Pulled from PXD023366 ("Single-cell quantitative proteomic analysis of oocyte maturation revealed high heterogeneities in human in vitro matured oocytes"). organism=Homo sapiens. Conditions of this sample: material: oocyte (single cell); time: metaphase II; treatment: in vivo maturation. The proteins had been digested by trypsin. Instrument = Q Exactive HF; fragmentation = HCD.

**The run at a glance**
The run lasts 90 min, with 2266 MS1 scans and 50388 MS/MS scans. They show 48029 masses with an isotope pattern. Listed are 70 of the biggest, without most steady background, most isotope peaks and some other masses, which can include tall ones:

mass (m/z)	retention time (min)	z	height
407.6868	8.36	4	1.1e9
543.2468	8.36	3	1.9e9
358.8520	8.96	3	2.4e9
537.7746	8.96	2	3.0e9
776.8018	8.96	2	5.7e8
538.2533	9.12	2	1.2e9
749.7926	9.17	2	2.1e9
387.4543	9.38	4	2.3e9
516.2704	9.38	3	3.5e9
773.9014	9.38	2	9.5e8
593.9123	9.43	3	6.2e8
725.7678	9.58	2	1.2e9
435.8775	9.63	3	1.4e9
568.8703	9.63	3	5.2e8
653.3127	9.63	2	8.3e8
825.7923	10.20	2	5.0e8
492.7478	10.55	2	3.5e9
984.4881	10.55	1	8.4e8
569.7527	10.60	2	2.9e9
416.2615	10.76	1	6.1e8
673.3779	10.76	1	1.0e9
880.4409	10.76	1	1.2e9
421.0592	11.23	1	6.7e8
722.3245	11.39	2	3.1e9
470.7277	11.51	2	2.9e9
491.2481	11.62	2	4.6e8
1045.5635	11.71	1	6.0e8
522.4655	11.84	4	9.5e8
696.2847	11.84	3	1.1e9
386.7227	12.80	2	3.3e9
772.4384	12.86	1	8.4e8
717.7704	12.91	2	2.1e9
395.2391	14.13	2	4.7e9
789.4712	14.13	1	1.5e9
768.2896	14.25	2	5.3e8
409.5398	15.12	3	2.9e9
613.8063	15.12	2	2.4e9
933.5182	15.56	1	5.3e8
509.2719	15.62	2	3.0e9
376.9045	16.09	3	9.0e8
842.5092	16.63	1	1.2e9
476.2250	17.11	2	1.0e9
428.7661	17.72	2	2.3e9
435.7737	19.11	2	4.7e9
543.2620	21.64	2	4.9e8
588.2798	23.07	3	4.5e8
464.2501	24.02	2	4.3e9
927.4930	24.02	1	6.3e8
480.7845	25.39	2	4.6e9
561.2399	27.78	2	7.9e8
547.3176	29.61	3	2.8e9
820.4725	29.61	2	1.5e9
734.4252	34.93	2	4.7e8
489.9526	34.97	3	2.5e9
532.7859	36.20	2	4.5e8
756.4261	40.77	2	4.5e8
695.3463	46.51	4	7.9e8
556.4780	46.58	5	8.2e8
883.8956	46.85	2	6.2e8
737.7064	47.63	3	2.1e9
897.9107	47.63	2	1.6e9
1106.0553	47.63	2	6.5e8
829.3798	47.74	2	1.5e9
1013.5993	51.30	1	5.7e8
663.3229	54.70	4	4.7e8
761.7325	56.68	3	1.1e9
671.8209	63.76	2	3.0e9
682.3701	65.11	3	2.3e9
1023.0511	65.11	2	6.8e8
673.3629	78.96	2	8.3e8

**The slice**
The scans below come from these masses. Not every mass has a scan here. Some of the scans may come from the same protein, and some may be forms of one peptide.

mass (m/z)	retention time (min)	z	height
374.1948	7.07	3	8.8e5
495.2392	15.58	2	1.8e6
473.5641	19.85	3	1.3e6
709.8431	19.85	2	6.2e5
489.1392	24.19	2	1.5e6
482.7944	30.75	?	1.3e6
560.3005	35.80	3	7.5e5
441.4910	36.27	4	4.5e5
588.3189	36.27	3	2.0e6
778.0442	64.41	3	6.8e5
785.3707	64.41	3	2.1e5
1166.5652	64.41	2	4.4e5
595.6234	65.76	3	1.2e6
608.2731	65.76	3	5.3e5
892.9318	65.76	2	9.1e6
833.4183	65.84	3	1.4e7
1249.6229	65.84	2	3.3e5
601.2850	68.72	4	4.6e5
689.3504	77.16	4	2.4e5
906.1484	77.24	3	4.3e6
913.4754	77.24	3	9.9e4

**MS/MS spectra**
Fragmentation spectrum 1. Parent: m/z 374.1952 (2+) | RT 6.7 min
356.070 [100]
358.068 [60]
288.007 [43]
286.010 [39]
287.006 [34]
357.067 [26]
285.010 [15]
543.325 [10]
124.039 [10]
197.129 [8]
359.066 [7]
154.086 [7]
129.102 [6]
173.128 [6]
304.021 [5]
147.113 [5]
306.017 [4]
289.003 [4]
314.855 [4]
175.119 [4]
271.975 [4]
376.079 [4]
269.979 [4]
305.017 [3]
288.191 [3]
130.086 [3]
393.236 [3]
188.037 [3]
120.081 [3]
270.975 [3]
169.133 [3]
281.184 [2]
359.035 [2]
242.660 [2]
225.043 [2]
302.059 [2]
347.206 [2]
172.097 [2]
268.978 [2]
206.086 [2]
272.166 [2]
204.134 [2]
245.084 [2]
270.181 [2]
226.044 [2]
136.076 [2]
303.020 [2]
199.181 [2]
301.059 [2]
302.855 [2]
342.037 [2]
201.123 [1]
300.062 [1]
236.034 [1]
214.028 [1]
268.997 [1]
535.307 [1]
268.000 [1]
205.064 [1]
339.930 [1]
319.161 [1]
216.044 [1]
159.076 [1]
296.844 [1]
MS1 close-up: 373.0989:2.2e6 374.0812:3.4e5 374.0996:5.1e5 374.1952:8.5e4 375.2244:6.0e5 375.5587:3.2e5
Interpreted peaks: no assignments
Leading candidate: unidentified

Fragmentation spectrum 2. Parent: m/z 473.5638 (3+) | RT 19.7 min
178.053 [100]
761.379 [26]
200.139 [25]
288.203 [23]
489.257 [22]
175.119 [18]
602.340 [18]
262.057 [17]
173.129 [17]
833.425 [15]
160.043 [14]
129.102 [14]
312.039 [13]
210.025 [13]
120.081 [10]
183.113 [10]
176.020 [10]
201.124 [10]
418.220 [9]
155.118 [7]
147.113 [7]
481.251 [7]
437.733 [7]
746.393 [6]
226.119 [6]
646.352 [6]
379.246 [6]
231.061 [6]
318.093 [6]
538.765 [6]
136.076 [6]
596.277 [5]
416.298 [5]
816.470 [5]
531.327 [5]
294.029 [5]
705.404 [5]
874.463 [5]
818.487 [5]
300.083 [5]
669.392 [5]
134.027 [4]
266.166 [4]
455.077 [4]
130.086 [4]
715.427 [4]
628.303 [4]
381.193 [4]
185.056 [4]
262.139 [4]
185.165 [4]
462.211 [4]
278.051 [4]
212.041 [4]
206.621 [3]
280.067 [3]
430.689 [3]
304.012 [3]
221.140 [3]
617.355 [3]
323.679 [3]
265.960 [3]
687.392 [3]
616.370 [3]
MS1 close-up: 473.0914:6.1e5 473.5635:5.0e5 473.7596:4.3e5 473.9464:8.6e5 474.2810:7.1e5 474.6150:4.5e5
Interpreted peaks: y1 +R = 175.12, y2 +L = 288.20, y3 +K = 416.30, y4 +D = 531.33, y4(2+) = 266.17, y5 +D = 646.35, y5(2+) = 323.68, y6 +D = 761.38, y6(2+) = 381.19, y7 +I = 874.46, y7(2+) = 437.73, y8(2+) +S = 481.25, y9(2+) +D = 538.77, y10(2+) +D = 596.28, a2 = 200.14, int. DDS-H2O = 300.08, int. DDS = 318.09
Leading candidate: NLDDSIDDDKLR - 0.99
Further peaks fit a co-eluting peptide: KIHPQTIIAGWR, 3+, precursor 473.95. Ions: b3 = 379.25, y3 = 418.22, y4 = 489.26, y5 = 602.34, b6 = 705.40, y6 = 715.43, y7 = 816.47, b7 = 818.49

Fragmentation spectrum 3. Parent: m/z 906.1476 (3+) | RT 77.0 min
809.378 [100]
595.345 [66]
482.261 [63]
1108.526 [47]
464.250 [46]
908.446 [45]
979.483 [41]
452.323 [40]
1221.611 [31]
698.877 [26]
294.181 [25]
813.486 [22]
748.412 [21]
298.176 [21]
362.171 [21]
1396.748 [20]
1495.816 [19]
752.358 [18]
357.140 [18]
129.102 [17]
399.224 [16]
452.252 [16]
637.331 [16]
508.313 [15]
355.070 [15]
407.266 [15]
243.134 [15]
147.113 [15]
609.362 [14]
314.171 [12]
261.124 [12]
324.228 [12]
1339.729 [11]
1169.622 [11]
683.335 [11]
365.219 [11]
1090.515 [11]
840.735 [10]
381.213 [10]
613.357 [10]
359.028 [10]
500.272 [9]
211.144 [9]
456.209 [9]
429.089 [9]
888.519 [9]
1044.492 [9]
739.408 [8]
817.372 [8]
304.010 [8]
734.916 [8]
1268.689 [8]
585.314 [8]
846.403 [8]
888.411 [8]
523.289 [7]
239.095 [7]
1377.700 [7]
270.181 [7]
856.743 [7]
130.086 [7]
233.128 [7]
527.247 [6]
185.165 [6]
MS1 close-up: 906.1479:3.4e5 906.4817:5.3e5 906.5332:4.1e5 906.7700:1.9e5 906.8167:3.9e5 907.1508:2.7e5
Interpreted peaks: y1 +K = 147.11, y2 +F = 294.18, y3 +A = 365.22, y4 +S = 452.25, y5 +A = 523.29, y6 +N = 637.33, y7 +D = 752.36, y8 +G = 809.38, y9 +V = 908.45, y10 +A = 979.48, y11 +E = 1108.53, y12 +I = 1221.61, y14 +GV = 1377.70, b4 = 452.32, b7 +PYT = 813.49, b11 = 1169.62, b11(2+) = 585.31, b12 +V = 1268.69, b13 +A = 1339.73, b14 +G = 1396.75, b14(2+) = 698.88, b15 +V = 1495.82, b15(2+) = 748.41, y1-H2O = 129.10, y1-NH3 = 130.09, y11-H2O = 1090.52, b15-H2O(2+) = 739.41, int. PL = 211.14, int. PY-CO = 233.13, int. IE = 243.13, int. PY = 261.12, int. GVI = 270.18, int. IEA = 314.17, int. PLL = 324.23, int. PGSD = 357.14, int. PYT = 362.17, int. GVIE = 399.22, int. PGSDV = 456.21, int. PGSDVA = 527.25
Leading candidate: KPLLPYTPGSDVAGVIEAVGDNASAFK - 0.99

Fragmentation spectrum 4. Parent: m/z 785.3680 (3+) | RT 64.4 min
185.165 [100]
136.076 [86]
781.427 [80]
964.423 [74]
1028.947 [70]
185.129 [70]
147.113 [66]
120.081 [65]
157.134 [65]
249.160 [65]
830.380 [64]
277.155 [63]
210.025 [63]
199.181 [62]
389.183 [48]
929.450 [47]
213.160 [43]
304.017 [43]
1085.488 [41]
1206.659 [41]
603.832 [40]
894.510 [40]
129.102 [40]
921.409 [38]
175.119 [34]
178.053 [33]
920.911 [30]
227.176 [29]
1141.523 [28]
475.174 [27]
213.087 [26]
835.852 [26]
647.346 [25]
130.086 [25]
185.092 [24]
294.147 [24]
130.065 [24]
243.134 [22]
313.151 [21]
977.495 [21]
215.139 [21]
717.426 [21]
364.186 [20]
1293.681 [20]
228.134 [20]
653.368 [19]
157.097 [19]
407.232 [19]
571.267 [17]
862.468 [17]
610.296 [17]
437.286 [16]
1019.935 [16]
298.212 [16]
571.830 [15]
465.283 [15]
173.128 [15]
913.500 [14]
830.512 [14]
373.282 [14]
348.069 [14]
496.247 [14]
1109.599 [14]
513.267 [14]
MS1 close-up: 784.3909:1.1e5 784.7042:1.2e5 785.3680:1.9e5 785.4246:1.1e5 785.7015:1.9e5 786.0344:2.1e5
Interpreted peaks: y1 +R = 175.12, y4 +GYT = 496.25, y5 +N = 610.30, y7 +GY = 830.38, y8 +V = 929.45, y10 +PD = 1141.52, y10(2+) = 571.27, y15(2+) = 835.85, y17(2+) +GL = 920.91, y18(2+) +S = 964.42, y19(2+) +E = 1028.95, y20(2+) +I = 1085.49, b2 +AL = 185.13, b3 +I = 298.21, y19-H2O(2+) = 1019.94, a2 = 157.13, int. GLG = 228.13, Imm-F = 120.08, Imm-Y = 136.08, y17(2+) 13C = 921.41
Leading candidate: ALIESGLGTDFSPDVGYNGYTR with a sodium ion in place of a proton (+21.982 Da) (unlocalised) - 0.90

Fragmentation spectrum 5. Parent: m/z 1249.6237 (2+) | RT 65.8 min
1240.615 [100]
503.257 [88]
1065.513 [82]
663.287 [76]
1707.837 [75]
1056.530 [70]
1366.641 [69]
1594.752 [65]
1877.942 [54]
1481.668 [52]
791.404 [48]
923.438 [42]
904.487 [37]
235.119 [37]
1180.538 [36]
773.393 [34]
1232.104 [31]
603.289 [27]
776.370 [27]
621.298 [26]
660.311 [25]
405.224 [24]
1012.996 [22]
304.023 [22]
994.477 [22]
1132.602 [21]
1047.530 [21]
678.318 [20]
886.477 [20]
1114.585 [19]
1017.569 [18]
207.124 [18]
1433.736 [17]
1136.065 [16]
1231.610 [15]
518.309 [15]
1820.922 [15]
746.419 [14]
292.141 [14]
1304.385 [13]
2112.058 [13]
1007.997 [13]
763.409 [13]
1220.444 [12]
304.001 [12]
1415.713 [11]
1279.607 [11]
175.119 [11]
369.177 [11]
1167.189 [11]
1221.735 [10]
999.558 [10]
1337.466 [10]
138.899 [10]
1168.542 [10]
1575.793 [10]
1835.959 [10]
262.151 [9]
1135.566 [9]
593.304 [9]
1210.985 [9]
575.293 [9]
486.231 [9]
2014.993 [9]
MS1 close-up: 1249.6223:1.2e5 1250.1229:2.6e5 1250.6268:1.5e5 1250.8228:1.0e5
Interpreted peaks: y1 +R = 175.12, y2 +S = 262.15, y5 +PGS = 503.26, y6 +C[Carbamidomethyl] = 663.29, y7 +I = 776.37, y8 +F = 923.44, y9 +A = 994.48, y10 +A = 1065.51, y11 +D = 1180.54, y12 +V = 1279.61, y13 +S = 1366.64, y14 +D = 1481.67, y15 +L = 1594.75, y16 +I = 1707.84, y17 +I = 1820.92, y18 +G = 1877.94, y19 +H = 2014.99, y19(2+) = 1008.00, y20 +P = 2112.06, y20(2+) = 1056.53, y22(2+) +GT = 1135.57, b6 = 621.30, b7 +G = 678.32, b8 +I = 791.40, b9 +I = 904.49, b10 +L = 1017.57, b11 +D = 1132.60, b14 +SVD = 1433.74, b16 +AA = 1575.79, b18 +FI = 1835.96, y5-NH3 = 486.23, y20-H2O(2+) = 1047.53, b4-H2O = 369.18, b6-H2O = 603.29, b7-H2O = 660.31, b8-H2O = 773.39, b9-H2O = 886.48, b10-H2O = 999.56, b11-H2O = 1114.59, b14-H2O = 1415.71, a6 = 593.30, a8 = 763.41, precursor-H2O(2+) = 1240.62, int. PH-CO = 207.12, int. PH = 235.12, int. PHG = 292.14, int. PHGI = 405.22, int. PHGII = 518.31, y22(2+) 13C = 1136.07
Leading candidate: EVGTPHGIILDSVDAAFIC[Carbamidomethyl]PGSSR - 0.99

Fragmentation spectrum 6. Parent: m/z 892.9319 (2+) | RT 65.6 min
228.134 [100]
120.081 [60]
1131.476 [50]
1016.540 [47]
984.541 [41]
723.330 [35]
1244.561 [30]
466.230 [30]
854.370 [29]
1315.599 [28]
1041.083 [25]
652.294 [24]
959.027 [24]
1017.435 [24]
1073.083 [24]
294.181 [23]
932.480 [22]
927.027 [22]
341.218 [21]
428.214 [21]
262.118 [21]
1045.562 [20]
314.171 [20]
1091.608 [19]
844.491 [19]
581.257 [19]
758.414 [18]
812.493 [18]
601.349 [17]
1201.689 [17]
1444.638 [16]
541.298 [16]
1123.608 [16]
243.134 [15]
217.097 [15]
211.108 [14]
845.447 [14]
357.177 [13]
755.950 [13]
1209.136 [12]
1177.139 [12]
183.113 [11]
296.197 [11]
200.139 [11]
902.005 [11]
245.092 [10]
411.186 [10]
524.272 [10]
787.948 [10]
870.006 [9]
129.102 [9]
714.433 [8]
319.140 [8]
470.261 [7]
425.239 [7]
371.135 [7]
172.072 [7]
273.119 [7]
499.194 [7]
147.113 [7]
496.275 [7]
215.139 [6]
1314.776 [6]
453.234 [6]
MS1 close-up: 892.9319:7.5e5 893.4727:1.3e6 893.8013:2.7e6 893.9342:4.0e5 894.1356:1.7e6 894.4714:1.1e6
Interpreted peaks: y1 +K = 147.11, y2 +F = 294.18, y4 +GD = 466.23, y5 +D = 581.26, y6 +A = 652.29, y7 +A = 723.33, y8 +M = 854.37, y9 +Y = 1017.44, y10 +N = 1131.48, y11 +I = 1244.56, y12 +A = 1315.60, y13 +E = 1444.64, b2 +LN = 228.13, b3 +L = 341.22, b4 +E = 470.26, b5 +A = 541.30, y1-H2O = 129.10, b2-NH3 = 211.11, b4-NH3 = 453.23, b5-NH3 = 524.27, a2 = 200.14, int. LE-CO = 215.14, int. LE = 243.13, int. LEA = 314.17, int. NLE = 357.18, int. NLEA = 428.21, Imm-F = 120.08
Leading candidate: LNLEAINYMAADGDFK - 0.99

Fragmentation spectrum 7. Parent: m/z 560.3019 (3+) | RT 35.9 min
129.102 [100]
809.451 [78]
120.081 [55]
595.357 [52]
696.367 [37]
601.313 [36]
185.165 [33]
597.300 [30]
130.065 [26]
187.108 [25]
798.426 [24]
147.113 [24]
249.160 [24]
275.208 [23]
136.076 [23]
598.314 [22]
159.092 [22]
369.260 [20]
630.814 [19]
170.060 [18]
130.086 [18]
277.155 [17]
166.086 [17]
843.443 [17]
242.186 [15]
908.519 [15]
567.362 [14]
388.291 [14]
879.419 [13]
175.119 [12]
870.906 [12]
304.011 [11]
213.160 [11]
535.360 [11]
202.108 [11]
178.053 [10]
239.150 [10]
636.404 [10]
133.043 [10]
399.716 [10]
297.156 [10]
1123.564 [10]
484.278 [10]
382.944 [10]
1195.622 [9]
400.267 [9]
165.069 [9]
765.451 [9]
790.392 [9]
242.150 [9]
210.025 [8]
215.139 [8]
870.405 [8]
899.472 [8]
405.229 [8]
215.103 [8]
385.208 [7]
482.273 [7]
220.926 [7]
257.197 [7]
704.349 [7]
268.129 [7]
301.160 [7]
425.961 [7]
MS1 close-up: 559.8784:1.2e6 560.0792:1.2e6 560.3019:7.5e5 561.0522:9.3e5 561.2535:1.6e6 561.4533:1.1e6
Interpreted peaks: y1 +R = 175.12, y3 +KP = 400.27, y6 +PWD = 798.43, y6(2+) = 399.72, y7 +T = 899.47, y10 +PAQ = 1195.62, y10(2+) = 598.31, b4 = 385.21, b5 +V = 484.28, b3-H2O = 268.13, Imm-W = 159.09
Leading candidate: PSTVVPAQTPWDKPR - 0.85; alternatively something else - 0.15

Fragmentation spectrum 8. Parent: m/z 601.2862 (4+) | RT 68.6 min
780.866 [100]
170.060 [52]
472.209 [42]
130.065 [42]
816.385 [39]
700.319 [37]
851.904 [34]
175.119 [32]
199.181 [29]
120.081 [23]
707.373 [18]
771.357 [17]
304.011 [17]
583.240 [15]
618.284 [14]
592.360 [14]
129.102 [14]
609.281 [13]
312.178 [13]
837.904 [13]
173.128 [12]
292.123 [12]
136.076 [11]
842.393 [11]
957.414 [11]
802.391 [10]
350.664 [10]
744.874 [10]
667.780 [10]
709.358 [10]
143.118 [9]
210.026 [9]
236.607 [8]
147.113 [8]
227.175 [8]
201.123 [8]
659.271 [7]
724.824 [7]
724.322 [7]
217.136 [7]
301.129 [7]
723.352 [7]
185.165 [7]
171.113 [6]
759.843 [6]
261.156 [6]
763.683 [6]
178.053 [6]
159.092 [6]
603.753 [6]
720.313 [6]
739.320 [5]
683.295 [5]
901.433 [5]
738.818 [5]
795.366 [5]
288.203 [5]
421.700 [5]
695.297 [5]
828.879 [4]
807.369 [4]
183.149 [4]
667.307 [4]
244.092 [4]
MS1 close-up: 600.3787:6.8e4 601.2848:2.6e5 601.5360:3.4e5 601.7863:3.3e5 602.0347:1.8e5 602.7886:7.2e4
Interpreted peaks: no assignments
Leading candidate: none found

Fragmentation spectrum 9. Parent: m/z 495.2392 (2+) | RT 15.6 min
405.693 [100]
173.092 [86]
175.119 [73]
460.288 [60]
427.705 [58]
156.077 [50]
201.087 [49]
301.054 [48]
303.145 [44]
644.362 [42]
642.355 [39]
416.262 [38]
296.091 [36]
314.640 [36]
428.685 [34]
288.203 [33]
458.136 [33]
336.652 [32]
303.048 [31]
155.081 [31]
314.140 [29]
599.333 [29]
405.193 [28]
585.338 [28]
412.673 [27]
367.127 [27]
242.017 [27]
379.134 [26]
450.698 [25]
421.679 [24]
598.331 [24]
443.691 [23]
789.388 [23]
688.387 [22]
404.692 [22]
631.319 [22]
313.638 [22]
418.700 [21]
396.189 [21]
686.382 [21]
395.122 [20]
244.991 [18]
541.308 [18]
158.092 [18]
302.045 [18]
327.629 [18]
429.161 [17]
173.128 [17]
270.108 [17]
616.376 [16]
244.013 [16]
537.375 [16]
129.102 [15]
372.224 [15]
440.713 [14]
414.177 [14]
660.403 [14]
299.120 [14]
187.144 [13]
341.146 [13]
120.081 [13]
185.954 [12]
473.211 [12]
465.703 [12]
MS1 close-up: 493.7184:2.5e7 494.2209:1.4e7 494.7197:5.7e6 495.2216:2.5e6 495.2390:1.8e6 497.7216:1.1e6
Interpreted peaks: y1 +H = 156.08, y2 +F = 303.15, y5 +SLQ = 631.32, y7 +SA = 789.39, b2 +AE = 201.09, y3-NH3 = 414.18, b3-H2O = 270.11, b4-H2O = 341.15, a2 = 173.09, Imm-F = 120.08
Leading candidate: AESASLQFH - 0.98

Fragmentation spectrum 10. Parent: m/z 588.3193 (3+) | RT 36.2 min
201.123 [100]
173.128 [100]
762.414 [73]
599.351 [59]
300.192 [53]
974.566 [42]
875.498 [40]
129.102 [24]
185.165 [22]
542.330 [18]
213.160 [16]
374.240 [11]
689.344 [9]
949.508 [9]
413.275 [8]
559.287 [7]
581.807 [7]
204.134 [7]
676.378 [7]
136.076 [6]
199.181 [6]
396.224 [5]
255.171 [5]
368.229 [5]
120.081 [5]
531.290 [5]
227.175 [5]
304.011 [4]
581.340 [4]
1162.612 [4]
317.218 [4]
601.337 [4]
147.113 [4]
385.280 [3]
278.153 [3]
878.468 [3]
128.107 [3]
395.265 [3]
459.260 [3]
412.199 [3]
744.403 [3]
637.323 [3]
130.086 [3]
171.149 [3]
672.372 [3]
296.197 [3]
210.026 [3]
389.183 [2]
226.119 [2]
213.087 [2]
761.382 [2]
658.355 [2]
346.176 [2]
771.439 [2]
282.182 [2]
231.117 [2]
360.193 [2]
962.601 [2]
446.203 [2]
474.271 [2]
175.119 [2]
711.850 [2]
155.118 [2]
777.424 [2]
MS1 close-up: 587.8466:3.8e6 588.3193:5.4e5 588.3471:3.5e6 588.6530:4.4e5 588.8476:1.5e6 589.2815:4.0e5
Interpreted peaks: y1 +K = 147.11, y2 +M = 278.15, y5 +PWQ = 689.34, y9 = 1162.61, y9(2+) = 581.81, y11(2+) +ME = 711.85, y12(2+) +V = 761.38, b5 = 601.34, y1-H2O = 129.10, y1-NH3 = 130.09, y3-NH3 = 389.18, y10-H2O(2+) = 637.32, Imm-F = 120.08
Leading candidate: KLVMEPTFKPWQMK - 0.90

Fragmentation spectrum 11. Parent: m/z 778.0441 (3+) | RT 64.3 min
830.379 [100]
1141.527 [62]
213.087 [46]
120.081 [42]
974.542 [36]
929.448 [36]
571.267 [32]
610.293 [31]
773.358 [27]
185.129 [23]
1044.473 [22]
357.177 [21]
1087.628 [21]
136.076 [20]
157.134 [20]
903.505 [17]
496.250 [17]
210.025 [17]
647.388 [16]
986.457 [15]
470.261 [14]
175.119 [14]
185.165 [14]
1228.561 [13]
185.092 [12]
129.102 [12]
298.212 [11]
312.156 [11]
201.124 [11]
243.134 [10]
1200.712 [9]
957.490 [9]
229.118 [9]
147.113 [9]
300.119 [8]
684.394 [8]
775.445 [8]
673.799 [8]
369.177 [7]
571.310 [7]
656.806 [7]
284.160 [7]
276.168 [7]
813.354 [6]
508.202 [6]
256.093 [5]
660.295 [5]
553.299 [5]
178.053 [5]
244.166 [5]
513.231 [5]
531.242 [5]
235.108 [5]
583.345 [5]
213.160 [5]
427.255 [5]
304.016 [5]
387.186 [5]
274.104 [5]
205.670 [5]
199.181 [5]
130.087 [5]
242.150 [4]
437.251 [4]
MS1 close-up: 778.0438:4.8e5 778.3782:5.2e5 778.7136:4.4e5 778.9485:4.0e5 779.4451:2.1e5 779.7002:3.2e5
Compared with scan 4, this peptide measures about 21.97 Da lighter. Recurring here: scan 4's b3, y1, y4, y5, y7, y8, y10 and y10(2+).
Interpreted peaks: y1 +R = 175.12, y2 +T = 276.17, y4 +GY = 496.25, y5 +N = 610.29, y6 +Y = 773.36, y6(2+) = 387.19, y7 +G = 830.38, y8 +V = 929.45, y9 +D = 1044.47, y10 +P = 1141.53, y10(2+) = 571.27, y11 +S = 1228.56, b2 +AL = 185.13, b3 +I = 298.21, b4 +E = 427.26, b6 +SG = 571.31, b7 +L = 684.39, b10 +GTD = 957.49, y7-NH3 = 813.35, b6-H2O = 553.30, a2 = 157.13, int. SP = 185.09, int. PD = 213.09, int. FS = 235.11, int. IE = 243.13, int. ESG-H2O = 256.09, int. ESG = 274.10, int. SPD = 300.12, int. PDV = 312.16, int. PDVG = 369.18, Imm-F = 120.08, Imm-Y = 136.08
Leading candidate: ALIESGLGTDFSPDVGYNGYTR - 0.99
Further peaks fit a co-eluting peptide: DLQLLAQQPIYVR, 2+, precursor 778.94. Ions: b2 = 229.12, b3 = 357.18, y3 = 437.25, b4 = 470.26, b5 = 583.35, y5 = 647.39, y6 = 775.45, y7 = 903.51, y8 = 974.54, y9 = 1087.63, y10 = 1200.71

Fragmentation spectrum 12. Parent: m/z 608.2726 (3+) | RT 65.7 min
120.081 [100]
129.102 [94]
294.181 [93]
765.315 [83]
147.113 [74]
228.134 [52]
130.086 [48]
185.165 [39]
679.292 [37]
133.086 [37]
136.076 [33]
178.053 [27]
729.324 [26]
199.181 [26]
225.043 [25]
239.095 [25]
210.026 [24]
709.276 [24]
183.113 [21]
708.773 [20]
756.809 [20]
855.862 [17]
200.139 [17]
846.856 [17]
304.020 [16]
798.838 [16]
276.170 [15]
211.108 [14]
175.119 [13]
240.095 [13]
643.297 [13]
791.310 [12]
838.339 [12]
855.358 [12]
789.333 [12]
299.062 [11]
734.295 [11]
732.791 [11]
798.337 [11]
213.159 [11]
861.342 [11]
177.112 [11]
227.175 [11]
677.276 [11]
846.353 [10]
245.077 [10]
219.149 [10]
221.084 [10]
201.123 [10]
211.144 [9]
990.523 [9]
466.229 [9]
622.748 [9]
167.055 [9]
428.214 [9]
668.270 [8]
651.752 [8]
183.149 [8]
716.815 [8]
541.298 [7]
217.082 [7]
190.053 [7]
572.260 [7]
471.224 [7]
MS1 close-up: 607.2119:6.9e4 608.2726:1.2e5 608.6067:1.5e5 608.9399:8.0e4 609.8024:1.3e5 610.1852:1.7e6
Interpreted peaks: y1 +K = 147.11, y2 +F = 294.18, y4 +GD = 466.23, y12(2+) = 677.28, y14(2+) +LE = 798.34, y15(2+) +N = 855.36, b2 +LN = 228.13, b5 +LEA = 541.30, y1-H2O = 129.10, y1-NH3 = 130.09, y2-H2O = 276.17, y12-H2O(2+) = 668.27, y13-H2O(2+) = 732.79, y14-H2O(2+) = 789.33, y15-H2O(2+) = 846.35, b2-NH3 = 211.11, a2 = 200.14, int. NLEA = 428.21, Imm-F = 120.08, Imm-Y = 136.08, y14(2+) 13C = 798.84, y15-H2O(2+) 13C = 846.86, y15(2+) 13C = 855.86
Leading candidate: LNLEAINYMAADGDFK with a calcium ion in place of two protons (+37.947 Da); the site is not settled - 0.40; alternatively something else - 0.60

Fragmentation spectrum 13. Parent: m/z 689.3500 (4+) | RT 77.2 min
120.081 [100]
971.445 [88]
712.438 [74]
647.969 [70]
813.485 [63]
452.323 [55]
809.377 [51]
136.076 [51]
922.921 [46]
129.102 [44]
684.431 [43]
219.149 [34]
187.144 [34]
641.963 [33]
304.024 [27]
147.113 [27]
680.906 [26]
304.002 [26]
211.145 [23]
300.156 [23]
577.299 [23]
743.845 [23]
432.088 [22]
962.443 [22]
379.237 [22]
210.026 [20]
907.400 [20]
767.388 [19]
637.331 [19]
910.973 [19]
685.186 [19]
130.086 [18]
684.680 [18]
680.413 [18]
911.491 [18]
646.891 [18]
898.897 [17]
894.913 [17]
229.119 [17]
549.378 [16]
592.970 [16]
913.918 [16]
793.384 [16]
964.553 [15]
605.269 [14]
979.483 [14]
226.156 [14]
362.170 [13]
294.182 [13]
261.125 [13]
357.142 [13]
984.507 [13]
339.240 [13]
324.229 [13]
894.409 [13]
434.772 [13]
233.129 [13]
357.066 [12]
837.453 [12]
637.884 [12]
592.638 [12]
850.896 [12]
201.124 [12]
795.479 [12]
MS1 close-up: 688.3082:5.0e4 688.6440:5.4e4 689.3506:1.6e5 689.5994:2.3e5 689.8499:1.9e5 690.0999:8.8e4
Against scan 3, this peptide measures about 37.95 Da heavier. Recurring here: that scan's b4, b7, y1, y2, y6, y8 and y10.
Interpreted peaks: y1 +K = 147.11, y2 +F = 294.18, y6 = 637.33, y8 +GD = 809.38, y10 +AV = 979.48, y15(2+) = 743.85, y16(2+) +V = 793.38, y17(2+) +D = 850.90, y18(2+) +S = 894.41, y19(2+) +G = 922.92, y20(2+) +P = 971.45, b2 +KP = 226.16, b3 +L = 339.24, b4 +L = 452.32, b5 +P = 549.38, b6 +Y = 712.44, b7 +T = 813.49, y1-H2O = 129.10, y1-NH3 = 130.09, y10-NH3 = 962.44, y19-H2O(2+) = 913.92, b7-H2O = 795.48, int. PL = 211.15, int. PY-CO = 233.13, int. PY = 261.13, int. PLL = 324.23, int. PGSD = 357.14, int. PYT = 362.17, Imm-F = 120.08, Imm-Y = 136.08, y18(2+) 13C = 894.91
Leading candidate: KPLLPYTPGSDVAGVIEAVGDNASAFK with a potassium ion in place of a proton (+37.956 Da); the site is not settled - 0.90

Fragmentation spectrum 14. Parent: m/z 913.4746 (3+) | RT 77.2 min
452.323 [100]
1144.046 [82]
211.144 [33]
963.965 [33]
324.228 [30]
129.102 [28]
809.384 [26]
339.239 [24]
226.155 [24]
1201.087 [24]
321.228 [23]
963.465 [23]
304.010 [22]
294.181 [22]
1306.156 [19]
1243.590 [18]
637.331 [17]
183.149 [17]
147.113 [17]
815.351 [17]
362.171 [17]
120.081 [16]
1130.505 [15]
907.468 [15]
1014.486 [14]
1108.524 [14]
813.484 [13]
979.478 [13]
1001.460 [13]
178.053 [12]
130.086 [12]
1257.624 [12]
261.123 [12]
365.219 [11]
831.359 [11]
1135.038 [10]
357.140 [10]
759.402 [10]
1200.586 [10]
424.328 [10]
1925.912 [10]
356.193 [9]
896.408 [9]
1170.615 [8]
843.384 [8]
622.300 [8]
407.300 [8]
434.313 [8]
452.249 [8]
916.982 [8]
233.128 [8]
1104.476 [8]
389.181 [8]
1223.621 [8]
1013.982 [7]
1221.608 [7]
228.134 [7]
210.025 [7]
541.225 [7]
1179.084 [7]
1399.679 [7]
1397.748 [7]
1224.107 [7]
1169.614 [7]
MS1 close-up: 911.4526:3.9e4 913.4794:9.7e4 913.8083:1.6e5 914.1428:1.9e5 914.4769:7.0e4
Compared with scan 3, the neutral mass is about 21.98 Da heavier. Shared peaks include that scan's b4, b7, b11, y1, y2, y3, y4 and y6. Shifted by that mass: scan 3's y8 to 831.36, y10 to 1001.46, y11 to 1130.51, y12 to 1243.59, y14 to 1399.68.
Interpreted peaks: y1 +K = 147.11, y2 +F = 294.18, y3 +A = 365.22, y4 +S = 452.25, y6 +NA = 637.33, y8 +GD[Cation:Na] = 831.36, y10 +AV = 1001.46, y11 +E = 1130.51, y12 +I = 1243.59, y12(2+) = 622.30, y14 +GV = 1399.68, y20 = 1925.91, y20(2+) = 963.47, y21(2+) +T = 1013.98, y23(2+) +PY = 1144.05, y24(2+) +L = 1200.59, b2 +KP = 226.16, b3 +L = 339.24, b4 +L = 452.32, b7 +PYT = 813.48, b11 = 1169.61, y1-H2O = 129.10, y1-NH3 = 130.09, y23-H2O(2+) = 1135.04, b3-H2O = 321.23, b4-H2O = 434.31, b24-NH3(2+) = 1179.08, a4 = 424.33, precursor-H2O(3+) = 907.47, int. PL-CO = 183.15, int. PL = 211.14, int. VAG = 228.13, int. PY-CO = 233.13, int. PY = 261.12, int. PLL = 324.23, int. PGSD = 357.14, int. PYT = 362.17, Imm-F = 120.08, y20(2+) 13C = 963.97, y21(2+) 13C = 1014.49, b11 13C = 1170.62, y24(2+) 13C = 1201.09
Leading candidate: KPLLPYTPGSDVAGVIEAVGDNASAFK plus a sodium ion in place of a proton (+21.982 Da), site not determined - 0.90

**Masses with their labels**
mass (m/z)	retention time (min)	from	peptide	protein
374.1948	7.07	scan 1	not assigned	-
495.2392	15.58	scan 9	AESASLQFH	NLRP13
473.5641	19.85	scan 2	NLDDSIDDDKLR	PABPC1L
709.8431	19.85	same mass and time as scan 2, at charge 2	NLDDSIDDDKLR	PABPC1L
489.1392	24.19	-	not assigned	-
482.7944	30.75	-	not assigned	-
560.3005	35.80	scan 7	PSTVVPAQTPWDKPR	PITRM1
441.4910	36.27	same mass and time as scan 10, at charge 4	KLVMEPTFKPWQMK	PITRM1
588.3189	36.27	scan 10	KLVMEPTFKPWQMK	PITRM1
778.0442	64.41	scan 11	ALIESGLGTDFSPDVGYNGYTR	PITRM1
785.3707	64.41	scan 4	ALIESGLGTDFSPDVGYNGYTR, carrying a sodium ion in place of a proton (+21.982 Da) at an undetermined site	PITRM1
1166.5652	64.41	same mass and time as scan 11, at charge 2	ALIESGLGTDFSPDVGYNGYTR	PITRM1
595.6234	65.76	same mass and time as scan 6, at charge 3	LNLEAINYMAADGDFK	LGALS1
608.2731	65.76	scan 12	LNLEAINYMAADGDFK + a calcium ion in place of two protons (+37.947 Da) (site open) (only a guess)	LGALS1, if the peptide is right
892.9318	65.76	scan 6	LNLEAINYMAADGDFK	LGALS1
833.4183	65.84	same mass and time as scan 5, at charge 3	EVGTPHGIILDSVDAAFIC[Carbamidomethyl]PGSSR	HPX
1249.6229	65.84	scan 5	EVGTPHGIILDSVDAAFIC[Carbamidomethyl]PGSSR	HPX
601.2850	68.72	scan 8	not assigned	-
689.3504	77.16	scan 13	KPLLPYTPGSDVAGVIEAVGDNASAFK with a potassium ion in place of a proton (+37.956 Da) (unlocalised)	CRYZ
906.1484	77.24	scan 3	KPLLPYTPGSDVAGVIEAVGDNASAFK	CRYZ
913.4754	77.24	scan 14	KPLLPYTPGSDVAGVIEAVGDNASAFK, carrying a sodium ion in place of a proton (+21.982 Da) at an undetermined site	CRYZ

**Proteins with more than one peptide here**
- Scans 4, 7, 10 and 11: 3 peptides of Presequence protease, mitochondrial (PITRM1, Q5JRX3). These scans cover residues 293-307, 364-385 and 841-854 of its 1037 residues.